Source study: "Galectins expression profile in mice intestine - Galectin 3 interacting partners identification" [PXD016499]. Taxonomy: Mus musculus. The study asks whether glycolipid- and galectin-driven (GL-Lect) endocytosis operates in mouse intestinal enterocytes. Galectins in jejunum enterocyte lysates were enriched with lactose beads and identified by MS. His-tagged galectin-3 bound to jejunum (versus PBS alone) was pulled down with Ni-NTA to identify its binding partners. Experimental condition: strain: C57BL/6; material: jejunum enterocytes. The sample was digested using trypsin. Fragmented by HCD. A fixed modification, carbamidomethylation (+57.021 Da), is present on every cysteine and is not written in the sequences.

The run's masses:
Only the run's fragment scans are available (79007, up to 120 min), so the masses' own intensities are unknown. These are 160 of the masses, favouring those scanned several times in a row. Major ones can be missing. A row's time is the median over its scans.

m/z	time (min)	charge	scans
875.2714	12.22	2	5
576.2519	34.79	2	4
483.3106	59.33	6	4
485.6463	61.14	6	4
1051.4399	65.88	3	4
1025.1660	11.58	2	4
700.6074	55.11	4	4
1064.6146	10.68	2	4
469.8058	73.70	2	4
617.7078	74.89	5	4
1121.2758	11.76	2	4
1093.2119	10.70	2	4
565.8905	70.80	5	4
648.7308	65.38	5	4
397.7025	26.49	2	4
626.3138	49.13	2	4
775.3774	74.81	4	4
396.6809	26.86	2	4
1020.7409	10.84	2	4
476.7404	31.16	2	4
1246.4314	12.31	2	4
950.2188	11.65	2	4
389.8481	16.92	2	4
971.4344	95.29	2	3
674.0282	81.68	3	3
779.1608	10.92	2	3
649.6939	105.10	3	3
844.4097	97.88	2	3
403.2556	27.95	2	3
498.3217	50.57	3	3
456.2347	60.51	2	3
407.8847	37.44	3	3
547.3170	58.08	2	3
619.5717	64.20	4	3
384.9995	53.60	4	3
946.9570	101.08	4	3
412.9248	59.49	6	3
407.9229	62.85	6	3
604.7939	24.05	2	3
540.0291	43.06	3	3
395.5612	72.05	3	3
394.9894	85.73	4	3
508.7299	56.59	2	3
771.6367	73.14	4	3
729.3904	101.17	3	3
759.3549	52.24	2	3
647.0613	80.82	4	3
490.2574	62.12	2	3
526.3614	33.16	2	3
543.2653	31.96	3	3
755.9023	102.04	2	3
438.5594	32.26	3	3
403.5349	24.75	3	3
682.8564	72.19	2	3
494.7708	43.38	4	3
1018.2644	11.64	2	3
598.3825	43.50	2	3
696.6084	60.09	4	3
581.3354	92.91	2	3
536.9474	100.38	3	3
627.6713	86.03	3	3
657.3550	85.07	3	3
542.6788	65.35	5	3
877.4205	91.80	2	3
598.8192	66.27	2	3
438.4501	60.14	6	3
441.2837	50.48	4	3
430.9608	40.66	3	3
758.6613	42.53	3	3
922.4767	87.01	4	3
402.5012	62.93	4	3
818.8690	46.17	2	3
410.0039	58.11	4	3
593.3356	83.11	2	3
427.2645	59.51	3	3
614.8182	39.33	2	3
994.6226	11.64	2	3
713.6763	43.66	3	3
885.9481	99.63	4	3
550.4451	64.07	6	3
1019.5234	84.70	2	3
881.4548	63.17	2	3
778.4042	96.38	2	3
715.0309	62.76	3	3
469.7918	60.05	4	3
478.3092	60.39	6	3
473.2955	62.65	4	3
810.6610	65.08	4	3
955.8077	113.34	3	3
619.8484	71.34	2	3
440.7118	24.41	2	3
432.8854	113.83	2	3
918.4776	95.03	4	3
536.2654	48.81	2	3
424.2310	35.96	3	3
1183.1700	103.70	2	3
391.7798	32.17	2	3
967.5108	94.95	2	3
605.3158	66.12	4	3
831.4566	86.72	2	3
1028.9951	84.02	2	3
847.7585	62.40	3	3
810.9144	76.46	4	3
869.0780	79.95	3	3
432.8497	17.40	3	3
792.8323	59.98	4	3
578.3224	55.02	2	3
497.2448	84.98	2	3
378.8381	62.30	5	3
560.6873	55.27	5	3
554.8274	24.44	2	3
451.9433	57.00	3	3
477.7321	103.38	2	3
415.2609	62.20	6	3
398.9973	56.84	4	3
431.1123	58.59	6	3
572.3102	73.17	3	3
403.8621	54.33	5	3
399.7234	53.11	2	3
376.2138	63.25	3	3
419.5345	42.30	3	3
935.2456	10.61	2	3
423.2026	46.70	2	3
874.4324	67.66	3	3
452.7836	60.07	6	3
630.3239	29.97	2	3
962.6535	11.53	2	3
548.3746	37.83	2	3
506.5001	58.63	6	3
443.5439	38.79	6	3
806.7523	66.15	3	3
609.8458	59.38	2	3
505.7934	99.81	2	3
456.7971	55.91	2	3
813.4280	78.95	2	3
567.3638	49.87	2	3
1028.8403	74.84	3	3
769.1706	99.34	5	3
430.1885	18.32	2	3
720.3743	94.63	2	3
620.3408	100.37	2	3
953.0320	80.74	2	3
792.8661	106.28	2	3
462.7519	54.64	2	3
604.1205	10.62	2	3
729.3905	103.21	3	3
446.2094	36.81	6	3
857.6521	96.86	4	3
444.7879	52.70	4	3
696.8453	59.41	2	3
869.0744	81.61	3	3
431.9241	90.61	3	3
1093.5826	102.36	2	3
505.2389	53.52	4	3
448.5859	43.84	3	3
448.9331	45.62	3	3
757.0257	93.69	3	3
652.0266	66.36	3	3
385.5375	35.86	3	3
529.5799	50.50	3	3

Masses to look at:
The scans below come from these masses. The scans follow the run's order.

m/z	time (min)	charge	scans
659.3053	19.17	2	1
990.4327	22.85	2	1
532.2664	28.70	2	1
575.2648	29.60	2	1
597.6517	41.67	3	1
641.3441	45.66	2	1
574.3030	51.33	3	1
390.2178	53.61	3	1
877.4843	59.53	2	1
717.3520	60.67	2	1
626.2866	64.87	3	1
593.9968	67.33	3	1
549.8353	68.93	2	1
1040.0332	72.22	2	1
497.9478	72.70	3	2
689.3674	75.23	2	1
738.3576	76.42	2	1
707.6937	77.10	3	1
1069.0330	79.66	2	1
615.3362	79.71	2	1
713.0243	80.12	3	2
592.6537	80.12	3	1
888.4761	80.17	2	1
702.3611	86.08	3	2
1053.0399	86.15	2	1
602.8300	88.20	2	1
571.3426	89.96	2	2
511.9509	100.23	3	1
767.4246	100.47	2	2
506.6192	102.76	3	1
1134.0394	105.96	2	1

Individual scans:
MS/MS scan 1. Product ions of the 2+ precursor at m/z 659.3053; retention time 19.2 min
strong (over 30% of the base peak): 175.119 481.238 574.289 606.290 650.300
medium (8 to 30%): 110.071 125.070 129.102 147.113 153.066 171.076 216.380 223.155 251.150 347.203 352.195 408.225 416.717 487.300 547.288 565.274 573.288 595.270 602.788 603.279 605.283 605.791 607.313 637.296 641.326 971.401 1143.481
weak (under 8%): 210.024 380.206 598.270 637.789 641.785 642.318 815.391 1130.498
Top hit: [+42.0106]-AGADEERAETAR, probability 0.75
Fragment annotation: y1 175.119, y3 347.203, y5 547.288, y6²⁺ 352.195, y7²⁺ 416.717, y8²⁺ 481.238, y11²⁺ 602.788, b2 171.076, b9 971.401, b11 1143.481, y7-NH3 815.391, y10-NH3 1130.498, b2-H2O 153.066, precursor-H2O²⁺ 650.300

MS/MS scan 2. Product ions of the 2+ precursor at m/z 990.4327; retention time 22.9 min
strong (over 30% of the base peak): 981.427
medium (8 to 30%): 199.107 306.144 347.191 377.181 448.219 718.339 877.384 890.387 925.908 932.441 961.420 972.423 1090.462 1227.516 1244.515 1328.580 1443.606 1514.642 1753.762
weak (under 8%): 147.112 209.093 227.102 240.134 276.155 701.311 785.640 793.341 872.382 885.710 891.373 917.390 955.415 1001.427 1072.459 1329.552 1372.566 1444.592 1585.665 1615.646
Top hit: EPPAAADTHEAGDQNEAEK, probability 0.99
Fragment annotation: y1 147.112, y2 276.155, y3 347.191, y6 718.339, y9 961.420, y11 1227.516, y12 1328.580, y13 1443.606, y14 1514.642, y15 1585.665, y15²⁺ 793.341, y17 1753.762, y17²⁺ 877.384, y18²⁺ 925.908, b2 227.102, b9 890.387, b11 1090.462, b18²⁺ 917.390, y6-NH3 701.311, b2-H2O 209.093, b3-H2O 306.144, b4-H2O 377.181, b5-H2O 448.219, b9-H2O 872.382, b10-H2O 1001.427, b11-H2O 1072.459, b13-H2O 1244.515, b14-H2O 1372.566, b16-H2O 1615.646, a2 199.107, precursor-H2O²⁺ 981.427, int PAA 240.134

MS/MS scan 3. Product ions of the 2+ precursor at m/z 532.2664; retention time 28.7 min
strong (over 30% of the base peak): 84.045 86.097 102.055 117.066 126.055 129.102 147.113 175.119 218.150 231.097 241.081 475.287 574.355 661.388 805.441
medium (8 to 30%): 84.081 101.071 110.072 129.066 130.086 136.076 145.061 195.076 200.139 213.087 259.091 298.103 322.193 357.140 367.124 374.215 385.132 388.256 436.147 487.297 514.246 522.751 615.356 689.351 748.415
Top hit: EEGSSVSGLAK, probability 0.99
Fragment annotation: y1 147.113, y2 218.150, y4 388.256, y5 475.287, y6 574.355, y7 661.388, y8 748.415, y9 805.441, b2 259.091, y1-H2O 129.102, y1-NH3 130.086, y2-H2O 200.139, y7-H2O²⁺ 322.193, b2-H2O 241.081, b3-H2O 298.103, b4-H2O 385.132, a1 102.055, a2 231.097, int GS-CO 117.066, int GS 145.061, imm. E-H2O 84.045, imm. K-NH3 84.081, imm. L/I 86.097

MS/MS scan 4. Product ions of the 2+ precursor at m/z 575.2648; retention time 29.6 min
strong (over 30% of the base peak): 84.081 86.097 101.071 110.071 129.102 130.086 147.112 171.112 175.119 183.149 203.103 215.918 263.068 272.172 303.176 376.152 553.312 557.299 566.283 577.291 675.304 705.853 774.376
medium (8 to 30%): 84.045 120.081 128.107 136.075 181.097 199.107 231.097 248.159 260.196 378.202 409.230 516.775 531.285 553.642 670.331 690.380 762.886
Top hit: M[+15.9949]DLVQEDQR, probability 0.99
Fragment annotation: y1 175.119, y2 303.176, y5 675.304, y6 774.376, b2 263.068, b3 376.152, imm. E-H2O 84.045, imm. L/I 86.097, imm. Q 101.071

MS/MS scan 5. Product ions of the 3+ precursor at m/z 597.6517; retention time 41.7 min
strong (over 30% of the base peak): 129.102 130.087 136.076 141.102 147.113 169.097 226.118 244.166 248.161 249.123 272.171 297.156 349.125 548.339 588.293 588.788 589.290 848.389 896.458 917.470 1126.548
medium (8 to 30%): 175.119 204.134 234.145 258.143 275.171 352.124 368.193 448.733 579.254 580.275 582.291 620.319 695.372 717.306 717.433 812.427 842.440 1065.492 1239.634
Top hit: [+26.0157]-AAGAAAIITEPEHTKER, probability 0.85
Fragment annotation: y1 175.119, y7 896.458, y7²⁺ 448.733, y9 1126.548, y10 1239.634, y10²⁺ 620.319, b2 169.097, b3 226.118, b4 297.156, b5 368.193, a2 141.102

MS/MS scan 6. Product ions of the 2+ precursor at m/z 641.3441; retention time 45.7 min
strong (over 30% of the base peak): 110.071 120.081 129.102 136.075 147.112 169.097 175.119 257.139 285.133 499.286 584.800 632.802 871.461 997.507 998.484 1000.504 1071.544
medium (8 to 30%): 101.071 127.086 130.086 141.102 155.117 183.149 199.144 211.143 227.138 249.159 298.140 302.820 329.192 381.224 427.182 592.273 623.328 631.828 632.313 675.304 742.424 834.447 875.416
Top hit: IPAEETAQLGPR, probability 0.99
Fragment annotation: y1 175.119, y3 329.192, y7 742.424, y8 871.461, y9 1000.504, y10 1071.544, y11²⁺ 584.800, b2 211.143, a2 183.149, int PAE 298.140, int PAEE 427.182, imm. Q 101.071

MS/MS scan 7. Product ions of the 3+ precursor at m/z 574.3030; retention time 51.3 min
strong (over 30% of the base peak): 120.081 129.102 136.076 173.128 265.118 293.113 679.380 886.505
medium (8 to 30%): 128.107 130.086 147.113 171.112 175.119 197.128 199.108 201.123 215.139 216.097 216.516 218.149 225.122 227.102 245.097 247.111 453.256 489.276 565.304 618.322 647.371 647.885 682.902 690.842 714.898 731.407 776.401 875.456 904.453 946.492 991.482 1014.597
Top hit: YEAPM[+15.9949]VKPLNTLSNK, probability 0.90
Fragment annotation: y1 147.113, y8 886.505, y9 1014.597, y12²⁺ 679.380, y12³⁺ 453.256, y13²⁺ 714.898, b2 293.113, y1-H2O 129.102, y1-NH3 130.086, y13-CH4SO²⁺ 682.902, a2 265.118, imm. Y 136.076

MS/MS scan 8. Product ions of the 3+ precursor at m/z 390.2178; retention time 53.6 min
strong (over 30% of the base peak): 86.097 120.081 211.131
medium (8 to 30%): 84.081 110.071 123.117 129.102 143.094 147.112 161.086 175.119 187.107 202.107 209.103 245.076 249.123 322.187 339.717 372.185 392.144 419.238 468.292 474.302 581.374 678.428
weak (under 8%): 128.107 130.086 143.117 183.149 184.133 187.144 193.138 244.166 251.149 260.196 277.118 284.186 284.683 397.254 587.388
Top hit: FEDVPIAHIK, probability 0.99
Fragment annotation: y1 147.112, y2 260.196, y3 397.254, y4 468.292, y5 581.374, y6 678.428, y6²⁺ 339.717, b2 277.118, b3 392.144, y1-H2O 129.102, y1-NH3 130.086, a2 249.123, int AH 209.103, int ED 245.076, int HI 251.149, int IAH 322.187, int PIAH 419.238, imm. K-NH3 84.081, imm. L/I 86.097, imm. H 110.071, imm. F 120.081

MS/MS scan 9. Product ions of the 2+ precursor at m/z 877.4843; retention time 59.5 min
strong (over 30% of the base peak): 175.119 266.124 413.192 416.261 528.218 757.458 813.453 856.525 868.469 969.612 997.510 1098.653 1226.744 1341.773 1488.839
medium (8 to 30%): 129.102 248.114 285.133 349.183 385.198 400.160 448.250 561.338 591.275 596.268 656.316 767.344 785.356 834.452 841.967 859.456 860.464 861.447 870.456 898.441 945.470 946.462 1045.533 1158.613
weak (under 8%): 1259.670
Top hit: AGHFDKEIVPVLVSSR, probability 0.99
Fragment annotation: y1 175.119, y3 349.183, y4 448.250, y5 561.338, y7 757.458, y8 856.525, y9 969.612, y10 1098.653, y11 1226.744, y12 1341.773, y13 1488.839, y14²⁺ 813.453, y15²⁺ 841.967, b3 266.124, b4 413.192, b5 528.218, b6 656.316, b7 785.356, b8 898.441, b9 997.510, b3-H2O 248.114, b7-H2O 767.344, a4 385.198, int HF 285.133, int HFD 400.160

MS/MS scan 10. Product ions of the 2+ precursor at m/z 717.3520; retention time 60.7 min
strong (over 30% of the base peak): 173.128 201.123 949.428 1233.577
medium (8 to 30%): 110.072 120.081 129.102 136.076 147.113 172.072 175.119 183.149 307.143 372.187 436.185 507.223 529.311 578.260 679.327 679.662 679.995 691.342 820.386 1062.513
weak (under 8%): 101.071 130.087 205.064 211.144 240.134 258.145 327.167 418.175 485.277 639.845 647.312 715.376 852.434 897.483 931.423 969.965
Top hit: TVGNIEELAAECK, probability 0.99
Fragment annotation: y1 147.113, y2 307.143, y3 436.185, y4 507.223, y5 578.260, y6 691.342, y7 820.386, y8 949.428, y9 1062.513, y11 1233.577, b2 201.123, b3 258.145, b4 372.187, b5 485.277, y1-H2O 129.102, y1-NH3 130.087, y3-H2O 418.175, y8-H2O 931.423, b3-H2O 240.134, a2 173.128, int GN 172.072

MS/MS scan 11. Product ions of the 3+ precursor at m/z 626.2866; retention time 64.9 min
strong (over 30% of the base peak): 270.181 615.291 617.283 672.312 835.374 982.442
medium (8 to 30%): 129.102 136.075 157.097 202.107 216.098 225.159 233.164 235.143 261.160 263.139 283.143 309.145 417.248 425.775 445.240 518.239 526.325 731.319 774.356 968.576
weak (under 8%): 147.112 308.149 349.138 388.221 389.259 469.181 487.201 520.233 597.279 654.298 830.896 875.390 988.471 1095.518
Top hit: SPFGVQIGEACNPNACR, probability 0.60
Fragment annotation: y4 520.233, y5 617.283, y5²⁺ 309.145, y6 731.319, y16³⁺ 597.279, a2 157.097
Likely also present: GVLFYGPPGCGK, 2+, precursor 626.31. Ions: y1 147.112, b3 270.181, b4 417.248, y5 518.239, y6 615.291, y7 672.312, y8 835.374, y9 982.442

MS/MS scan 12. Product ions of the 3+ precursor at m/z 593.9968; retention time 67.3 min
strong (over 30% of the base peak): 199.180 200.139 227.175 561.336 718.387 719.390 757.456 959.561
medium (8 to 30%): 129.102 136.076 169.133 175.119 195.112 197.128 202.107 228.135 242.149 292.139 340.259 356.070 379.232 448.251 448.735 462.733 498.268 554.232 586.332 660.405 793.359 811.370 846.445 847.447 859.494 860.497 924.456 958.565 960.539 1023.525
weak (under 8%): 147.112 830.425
Compared with scan 9, this peptide measures about 26.01 Da heavier. Shared peaks include scan 9's y1, y4, y5 and y7. Moved by the same mass: that scan's b3 to 292.139, b5 to 554.232, b7 to 811.370, b8 to 924.456, b9 to 1023.525.
Top hit: [+26.0157]-AGHFDKEIVPVLVSSR, probability 0.80
Fragment annotation: y1 175.119, y4 448.251, y5 561.336, y6 660.405, y7 757.456, y7²⁺ 379.232, b3 292.139, b5 554.232, b7 811.370, b8 924.456, b8²⁺ 462.733, b9 1023.525, b7-H2O 793.359

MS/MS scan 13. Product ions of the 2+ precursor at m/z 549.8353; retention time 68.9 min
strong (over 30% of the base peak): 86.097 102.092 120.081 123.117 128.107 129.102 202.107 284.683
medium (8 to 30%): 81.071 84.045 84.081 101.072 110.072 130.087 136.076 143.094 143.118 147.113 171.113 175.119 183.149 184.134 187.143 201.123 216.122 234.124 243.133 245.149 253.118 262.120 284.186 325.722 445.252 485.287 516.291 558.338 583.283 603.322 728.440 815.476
Top hit: VALSGLLAAQR, probability 0.99
Fragment annotation: y1 175.119, y4 445.252, y5 558.338, y7 728.440, y8 815.476, b2 171.113, a2 143.118, imm. Q-NH3 84.045, imm. L/I 86.097, imm. Q 101.072

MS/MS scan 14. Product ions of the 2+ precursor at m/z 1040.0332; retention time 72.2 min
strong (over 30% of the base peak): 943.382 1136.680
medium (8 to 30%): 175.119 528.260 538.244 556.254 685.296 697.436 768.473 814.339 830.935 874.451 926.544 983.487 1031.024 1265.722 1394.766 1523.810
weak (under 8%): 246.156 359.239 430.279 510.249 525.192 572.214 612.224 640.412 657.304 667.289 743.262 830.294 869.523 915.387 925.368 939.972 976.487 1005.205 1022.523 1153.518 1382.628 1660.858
Top hit: ISMSHEEEPLGTAGPLALAR, probability 0.99
Fragment annotation: y1 175.119, y2 246.156, y3 359.239, y4 430.279, y6 640.412, y7 697.436, y8 768.473, y9 869.523, y10 926.544, y12 1136.680, y13 1265.722, y14 1394.766, y15 1523.810, y16 1660.858, y16²⁺ 830.935, y17²⁺ 874.451, y18²⁺ 939.972, y19²⁺ 983.487, b5 556.254, b6 685.296, b7 814.339, b8 943.382, b10 1153.518, b13 1382.628, b5-H2O 538.244, b6-H2O 667.289, b8-H2O 925.368, a5 528.260, a6 657.304, a8 915.387, precursor-H2O²⁺ 1031.024, int HEEE 525.192

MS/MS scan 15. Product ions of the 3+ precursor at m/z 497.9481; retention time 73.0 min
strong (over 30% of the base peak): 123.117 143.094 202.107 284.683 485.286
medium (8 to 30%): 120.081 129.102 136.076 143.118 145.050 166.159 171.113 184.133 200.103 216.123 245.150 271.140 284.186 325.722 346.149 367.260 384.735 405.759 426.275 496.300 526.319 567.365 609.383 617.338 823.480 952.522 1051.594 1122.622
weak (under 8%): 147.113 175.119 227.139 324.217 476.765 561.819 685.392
Top hit: VAAQAVEDVLHIAR, probability 0.99
Fragment annotation: y1 175.119, y4 496.300, y5 609.383, y7 823.480, y8 952.522, y8²⁺ 476.765, y9 1051.594, y10 1122.622, y10²⁺ 561.819, b2 171.113, y11-NH3²⁺ 617.338, a2 143.118, int AAQ 271.140

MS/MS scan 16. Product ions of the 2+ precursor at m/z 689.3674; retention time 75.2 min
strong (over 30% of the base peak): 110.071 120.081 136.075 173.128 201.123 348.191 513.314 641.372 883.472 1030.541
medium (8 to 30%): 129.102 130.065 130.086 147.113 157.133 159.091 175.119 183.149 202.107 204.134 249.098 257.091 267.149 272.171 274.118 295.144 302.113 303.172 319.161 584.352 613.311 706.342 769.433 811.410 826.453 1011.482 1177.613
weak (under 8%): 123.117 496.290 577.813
Top hit: SLFFGGQGAPLQR, probability 0.99
Fragment annotation: y1 175.119, y4 513.314, y5 584.352, y6 641.372, y7 769.433, y8 826.453, y9 883.472, y10 1030.541, y11 1177.613, b2 201.123, b3 348.191, y4-NH3 496.290, a2 173.128, int FF-CO 267.149, int FF 295.144, imm. F 120.081

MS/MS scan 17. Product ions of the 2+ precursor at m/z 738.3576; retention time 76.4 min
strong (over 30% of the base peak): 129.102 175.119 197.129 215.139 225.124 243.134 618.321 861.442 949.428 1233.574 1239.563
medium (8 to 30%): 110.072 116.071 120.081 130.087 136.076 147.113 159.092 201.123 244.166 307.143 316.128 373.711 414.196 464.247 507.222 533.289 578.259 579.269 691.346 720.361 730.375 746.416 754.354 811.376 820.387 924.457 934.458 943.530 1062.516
Relative to scan 10, this peptide measures about 42.01 Da heavier. The peaks in common include scan 10's y2, y4, y5, y6, y7, y8, y9 and y11. Shifted by that mass: scan 10's b2 to 243.134, b4 to 414.196.
Top hit: [+42.0106]-TVGNIEELAAECK, probability 0.75
Fragment annotation: y1 147.113, y2 307.143, y4 507.222, y5 578.259, y6 691.346, y7 820.387, y8 949.428, y9 1062.516, y11 1233.574, b2 243.134, b4 414.196, y1-H2O 129.102, y1-NH3 130.087, b2-H2O 225.124, a1 116.071, a2 215.139

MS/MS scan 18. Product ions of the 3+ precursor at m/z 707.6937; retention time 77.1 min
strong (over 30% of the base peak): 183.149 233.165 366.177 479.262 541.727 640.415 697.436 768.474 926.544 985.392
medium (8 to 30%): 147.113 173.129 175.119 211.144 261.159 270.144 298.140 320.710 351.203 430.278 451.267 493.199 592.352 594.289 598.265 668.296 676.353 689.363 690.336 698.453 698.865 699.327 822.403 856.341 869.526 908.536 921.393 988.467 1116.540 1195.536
Against scan 14, this peptide measures about 42.01 Da heavier. Recurring here: scan 14's y1, y4, y6, y7, y8, y9 and y10. Moved by the same mass: scan 14's b5 to 598.265, b8 to 985.392, b10 to 1195.536.
Top hit: [+26.0157]-ISM[+15.9949]SHEEEPLGTAGPLALAR, probability 0.70
Fragment annotation: y1 175.119, y4 430.278, y6 640.415, y6²⁺ 320.710, y7 697.436, y8 768.474, y9 869.526, y10 926.544, b5 598.265, b8 985.392, b8²⁺ 493.199, b9²⁺ 541.727, b10 1195.536, y10-H2O 908.536, b8-CH4SO 921.393, b12-H2O²⁺ 668.296, int PL-CO 183.149, int PL 211.144

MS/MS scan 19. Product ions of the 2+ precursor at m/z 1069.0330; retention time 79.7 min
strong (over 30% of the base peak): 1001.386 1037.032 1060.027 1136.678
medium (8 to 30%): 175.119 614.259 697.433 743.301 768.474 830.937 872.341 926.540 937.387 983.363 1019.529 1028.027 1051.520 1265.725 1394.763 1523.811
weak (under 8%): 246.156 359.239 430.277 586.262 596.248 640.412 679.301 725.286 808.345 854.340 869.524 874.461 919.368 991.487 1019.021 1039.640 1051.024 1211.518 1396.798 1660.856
Relative to scan 14, the neutral mass is about 58.00 Da heavier. The peaks in common include that scan's y10, y12, y13, y14, y15, y16, y16²⁺ and y17²⁺. Shifted by that mass: that scan's b5 to 614.259, b6 to 743.301, b7 to 872.341, b8 to 1001.386, b10 to 1211.518.
Top hit: [+42.0106]-ISM[+15.9949]SHEEEPLGTAGPLALAR, probability 0.90
Fragment annotation: y1 175.119, y2 246.156, y3 359.239, y4 430.277, y6 640.412, y7 697.433, y8 768.474, y9 869.524, y10 926.540, y12 1136.678, y13 1265.725, y14 1394.763, y15 1523.811, y16 1660.856, y16²⁺ 830.937, y17²⁺ 874.461, y19²⁺ 991.487, b5 614.259, b6 743.301, b7 872.341, b8 1001.386, b10 1211.518, b5-H2O 596.248, b6-CH4SO 679.301, b6-H2O 725.286, b7-CH4SO 808.345, b7-H2O 854.340, b8-CH4SO 937.387, a5 586.262, precursor-CH4SO²⁺ 1037.032, precursor-H2O²⁺ 1060.027

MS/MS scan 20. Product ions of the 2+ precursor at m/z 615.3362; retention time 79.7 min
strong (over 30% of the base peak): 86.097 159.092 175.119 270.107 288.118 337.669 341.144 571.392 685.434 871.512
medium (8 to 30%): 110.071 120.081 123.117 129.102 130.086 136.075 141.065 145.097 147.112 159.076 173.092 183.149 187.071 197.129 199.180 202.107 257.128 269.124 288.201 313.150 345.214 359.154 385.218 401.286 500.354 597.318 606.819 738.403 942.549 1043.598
Top hit: ADTAWNAVLLR, probability 0.99
Fragment annotation: y1 175.119, y2 288.201, y3 401.286, y4 500.354, y5 571.392, y6 685.434, y7 871.512, y8 942.549, y9 1043.598, b2 187.071, b3 288.118, b4 359.154, b3-H2O 270.107, b4-H2O 341.144, a2 159.076, precursor-NH3²⁺ 606.819, int TA-CO 145.097, int TA 173.092, imm. L/I 86.097, imm. W 159.092

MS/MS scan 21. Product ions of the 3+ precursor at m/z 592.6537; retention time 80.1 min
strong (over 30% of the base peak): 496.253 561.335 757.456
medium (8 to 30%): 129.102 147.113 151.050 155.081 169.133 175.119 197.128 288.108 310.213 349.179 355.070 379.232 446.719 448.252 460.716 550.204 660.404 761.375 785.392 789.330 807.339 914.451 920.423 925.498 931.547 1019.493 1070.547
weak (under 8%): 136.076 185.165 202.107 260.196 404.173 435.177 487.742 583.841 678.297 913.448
Top hit: no peptide assigned

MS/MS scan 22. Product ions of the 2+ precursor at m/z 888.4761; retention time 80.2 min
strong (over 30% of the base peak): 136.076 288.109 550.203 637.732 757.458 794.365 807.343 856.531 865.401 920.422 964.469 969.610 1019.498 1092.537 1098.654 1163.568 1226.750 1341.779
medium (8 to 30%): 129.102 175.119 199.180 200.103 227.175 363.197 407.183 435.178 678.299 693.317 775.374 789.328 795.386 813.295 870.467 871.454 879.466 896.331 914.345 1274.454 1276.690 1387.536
Top hit: no confident match

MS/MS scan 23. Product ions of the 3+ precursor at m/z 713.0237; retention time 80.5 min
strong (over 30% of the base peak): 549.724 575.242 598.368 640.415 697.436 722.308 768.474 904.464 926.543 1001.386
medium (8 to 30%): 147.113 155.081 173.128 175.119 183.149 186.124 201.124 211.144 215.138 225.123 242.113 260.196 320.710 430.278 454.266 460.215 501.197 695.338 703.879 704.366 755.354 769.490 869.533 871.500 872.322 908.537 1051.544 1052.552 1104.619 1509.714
Top hit: no confident match

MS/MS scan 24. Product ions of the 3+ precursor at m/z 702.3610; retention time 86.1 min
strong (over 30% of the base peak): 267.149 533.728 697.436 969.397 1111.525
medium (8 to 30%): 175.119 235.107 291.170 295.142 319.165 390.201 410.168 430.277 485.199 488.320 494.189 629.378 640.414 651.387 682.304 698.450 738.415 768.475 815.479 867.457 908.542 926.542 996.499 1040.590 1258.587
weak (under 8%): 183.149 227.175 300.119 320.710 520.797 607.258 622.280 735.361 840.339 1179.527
Top hit: not identified

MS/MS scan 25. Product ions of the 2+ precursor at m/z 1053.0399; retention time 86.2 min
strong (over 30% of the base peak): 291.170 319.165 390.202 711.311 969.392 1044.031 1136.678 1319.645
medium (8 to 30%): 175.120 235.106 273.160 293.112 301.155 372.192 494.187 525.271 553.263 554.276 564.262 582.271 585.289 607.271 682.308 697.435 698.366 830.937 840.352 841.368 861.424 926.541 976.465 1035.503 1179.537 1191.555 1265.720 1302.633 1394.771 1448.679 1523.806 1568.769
Top hit: [+26.0157]-ISMSHEEEPLGTAGPLALAR, probability 0.30
Fragment annotation: y1 175.120, y7 697.435, y10 926.541, y12 1136.678, y13 1265.720, y14 1394.771, y15 1523.806, y16²⁺ 830.937, b5 582.271, b6 711.311, b7 840.352, b8 969.392, b10 1179.537, b5-H2O 564.262, a5 554.276, precursor-H2O²⁺ 1044.031

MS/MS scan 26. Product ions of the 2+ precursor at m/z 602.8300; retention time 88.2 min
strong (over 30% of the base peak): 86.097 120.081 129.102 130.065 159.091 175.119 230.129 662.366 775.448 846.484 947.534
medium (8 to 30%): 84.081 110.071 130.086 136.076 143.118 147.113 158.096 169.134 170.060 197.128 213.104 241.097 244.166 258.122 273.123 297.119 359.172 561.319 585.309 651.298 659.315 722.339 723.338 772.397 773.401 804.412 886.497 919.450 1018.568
Top hit: WATALTCLLR, probability 0.99
Fragment annotation: y1 175.119, y4 561.319, y5 662.366, y6 775.448, y7 846.484, y8 947.534, y9 1018.568, b2 258.122, b3 359.172, a2 230.129, imm. L/I 86.097, imm. W 159.091

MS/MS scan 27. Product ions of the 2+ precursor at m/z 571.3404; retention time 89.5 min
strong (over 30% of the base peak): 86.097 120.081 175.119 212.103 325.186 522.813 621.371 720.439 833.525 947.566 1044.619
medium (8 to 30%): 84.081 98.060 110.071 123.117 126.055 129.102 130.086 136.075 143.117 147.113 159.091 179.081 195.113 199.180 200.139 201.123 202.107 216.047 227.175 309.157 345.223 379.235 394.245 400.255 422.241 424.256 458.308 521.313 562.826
Top hit: PPNIVYIGLR, probability 0.99
Fragment annotation: y1 175.119, y3 345.223, y4 458.308, y5 621.371, y6 720.439, y7 833.525, y8 947.566, y9 1044.619, y9²⁺ 522.813, b2 195.113, b3 309.157, b4 422.241, b5 521.313, a4 394.245, precursor-NH3²⁺ 562.826, int PN 212.103, int PNI 325.186, int PNIV 424.256, imm. L/I 86.097, imm. Y 136.075

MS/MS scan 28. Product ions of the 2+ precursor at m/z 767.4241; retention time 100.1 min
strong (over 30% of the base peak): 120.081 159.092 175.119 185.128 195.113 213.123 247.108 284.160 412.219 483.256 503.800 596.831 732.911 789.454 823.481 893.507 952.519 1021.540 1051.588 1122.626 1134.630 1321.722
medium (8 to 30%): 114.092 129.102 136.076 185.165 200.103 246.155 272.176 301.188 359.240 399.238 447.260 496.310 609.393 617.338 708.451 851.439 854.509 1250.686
Relative to scan 15, the neutral mass is about 42.01 Da heavier. Recurring here: that scan's y1, y7, y8, y9 and y10. Shifted by that mass: scan 15's b2 to 213.123.
Top hit: [+42.0106]-VAAQAVEDVLHIAR, probability 0.90
Fragment annotation: y1 175.119, y2 246.155, y3 359.240, y6 708.451, y7 823.481, y8 952.519, y9 1051.588, y10 1122.626, y11 1250.686, y12 1321.722, b2 213.123, b3 284.160, b4 412.219, b5 483.256, y11-NH3²⁺ 617.338, b2-H2O 195.113, a1 114.092, a2 185.128, int AQ 200.103

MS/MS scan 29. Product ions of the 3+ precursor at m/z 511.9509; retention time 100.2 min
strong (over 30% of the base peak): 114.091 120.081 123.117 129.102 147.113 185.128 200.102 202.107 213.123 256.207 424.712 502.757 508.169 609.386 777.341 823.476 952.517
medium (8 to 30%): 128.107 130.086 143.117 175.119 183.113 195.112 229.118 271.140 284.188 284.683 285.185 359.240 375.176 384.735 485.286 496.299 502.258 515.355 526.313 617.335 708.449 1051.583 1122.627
The same neutral mass as scan 28, at another charge and at about the same time. Recurring here: that scan's b2, y1, y3, y6, y7, y8, y9 and y10.
Top hit: [+42.0106]-VAAQAVEDVLHIAR, probability 0.70
Fragment annotation: y1 175.119, y3 359.240, y4 496.299, y5 609.386, y6 708.449, y7 823.476, y8 952.517, y9 1051.583, y10 1122.627, b2 213.123, y11-NH3²⁺ 617.335, b2-H2O 195.112, a1 114.091, a2 185.128, int AAQ 271.140

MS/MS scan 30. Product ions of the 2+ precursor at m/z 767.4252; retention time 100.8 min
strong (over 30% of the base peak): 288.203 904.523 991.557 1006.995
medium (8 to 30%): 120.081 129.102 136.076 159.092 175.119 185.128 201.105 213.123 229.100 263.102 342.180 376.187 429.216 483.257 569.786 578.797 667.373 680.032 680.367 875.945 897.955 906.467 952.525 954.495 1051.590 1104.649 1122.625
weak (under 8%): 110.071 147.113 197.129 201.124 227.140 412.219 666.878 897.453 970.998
Top hit: [+42.0106]-VAAQAVEDVLHIAR, probability 0.35
Fragment annotation: y1 175.119, y8 952.525, y9 1051.590, y10 1122.625, b2 213.123, b4 412.219, b5 483.257, b13²⁺ 680.367, a2 185.128, int AAQA 342.180, imm. H 110.071

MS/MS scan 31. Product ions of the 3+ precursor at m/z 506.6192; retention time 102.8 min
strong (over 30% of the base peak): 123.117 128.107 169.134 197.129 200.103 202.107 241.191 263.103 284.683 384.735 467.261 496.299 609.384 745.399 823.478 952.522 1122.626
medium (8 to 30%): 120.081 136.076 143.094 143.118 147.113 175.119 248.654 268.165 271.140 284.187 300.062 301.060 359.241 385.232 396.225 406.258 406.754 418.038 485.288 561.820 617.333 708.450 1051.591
Against scan 15, this peptide measures about 26.01 Da heavier. Shared peaks include that scan's y1, y4, y5, y7, y8, y9, y10 and y10²⁺. Shifted by that mass: that scan's b2 to 197.129.
Top hit: [+26.0157]-VAAQAVEDVLHIAR, probability 0.85
Fragment annotation: y1 175.119, y3 359.241, y4 496.299, y4²⁺ 248.654, y5 609.384, y6 708.450, y7 823.478, y8 952.522, y9 1051.591, y10 1122.626, y10²⁺ 561.820, b2 197.129, b3 268.165, b4 396.225, b5 467.261, y11-NH3²⁺ 617.333, a2 169.134, int AQ 200.103, int AAQ 271.140

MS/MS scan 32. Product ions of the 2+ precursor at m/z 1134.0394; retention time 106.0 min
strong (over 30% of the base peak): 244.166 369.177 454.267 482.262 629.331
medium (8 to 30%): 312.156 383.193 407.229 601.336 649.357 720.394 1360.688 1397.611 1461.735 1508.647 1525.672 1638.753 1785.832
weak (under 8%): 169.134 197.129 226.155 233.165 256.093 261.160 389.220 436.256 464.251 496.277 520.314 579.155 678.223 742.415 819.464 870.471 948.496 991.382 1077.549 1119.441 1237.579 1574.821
Top hit: [+26.0157]-LGDGLFLQCCEEVAELYPK, probability 0.90
Fragment annotation: y2 244.166, y3 407.229, y4 520.314, y5 649.357, y6 720.394, y7 819.464, y9 1077.549, y10 1237.579, y11 1397.611, y12 1525.672, y13 1638.753, y14 1785.832, b2 197.129, b3 312.156, b4 369.177, b5 482.262, b6 629.331, b7 742.415, b8 870.471, y2-H2O 226.155, y3-H2O 389.220, y12-NH3 1508.647, b5-H2O 464.251, a2 169.134, a5 454.267, a6 601.336, int LF-CO 233.165, int LF 261.160, int CCEE 579.155

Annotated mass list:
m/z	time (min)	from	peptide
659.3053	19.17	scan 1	[+42.0106]-AGADEERAETAR (uncertain)
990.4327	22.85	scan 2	EPPAAADTHEAGDQNEAEK
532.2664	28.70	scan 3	EEGSSVSGLAK
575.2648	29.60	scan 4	M[+15.9949]DLVQEDQR
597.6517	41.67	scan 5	[+26.0157]-AAGAAAIITEPEHTKER
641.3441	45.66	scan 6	IPAEETAQLGPR
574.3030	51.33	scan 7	YEAPM[+15.9949]VKPLNTLSNK
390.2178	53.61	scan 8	FEDVPIAHIK
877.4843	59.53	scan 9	AGHFDKEIVPVLVSSR
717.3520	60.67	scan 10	TVGNIEELAAECK
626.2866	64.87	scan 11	SPFGVQIGEACNPNACR (uncertain)
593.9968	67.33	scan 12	[+26.0157]-AGHFDKEIVPVLVSSR (uncertain)
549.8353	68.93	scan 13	VALSGLLAAQR
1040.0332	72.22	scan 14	ISMSHEEEPLGTAGPLALAR
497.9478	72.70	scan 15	VAAQAVEDVLHIAR
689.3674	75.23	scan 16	SLFFGGQGAPLQR
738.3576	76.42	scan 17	[+42.0106]-TVGNIEELAAECK (uncertain)
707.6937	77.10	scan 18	[+26.0157]-ISM[+15.9949]SHEEEPLGTAGPLALAR (uncertain)
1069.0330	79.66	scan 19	[+42.0106]-ISM[+15.9949]SHEEEPLGTAGPLALAR
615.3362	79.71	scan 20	ADTAWNAVLLR
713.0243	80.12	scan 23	unknown
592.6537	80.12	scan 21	unknown
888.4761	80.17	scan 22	unknown
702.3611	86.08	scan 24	unknown
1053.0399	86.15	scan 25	[+26.0157]-ISMSHEEEPLGTAGPLALAR (only a guess)
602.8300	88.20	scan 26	WATALTCLLR
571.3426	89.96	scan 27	PPNIVYIGLR
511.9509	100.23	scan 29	[+42.0106]-VAAQAVEDVLHIAR (uncertain)
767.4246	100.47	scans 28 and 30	[+42.0106]-VAAQAVEDVLHIAR
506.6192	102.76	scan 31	[+26.0157]-VAAQAVEDVLHIAR
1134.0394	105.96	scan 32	[+26.0157]-LGDGLFLQCCEEVAELYPK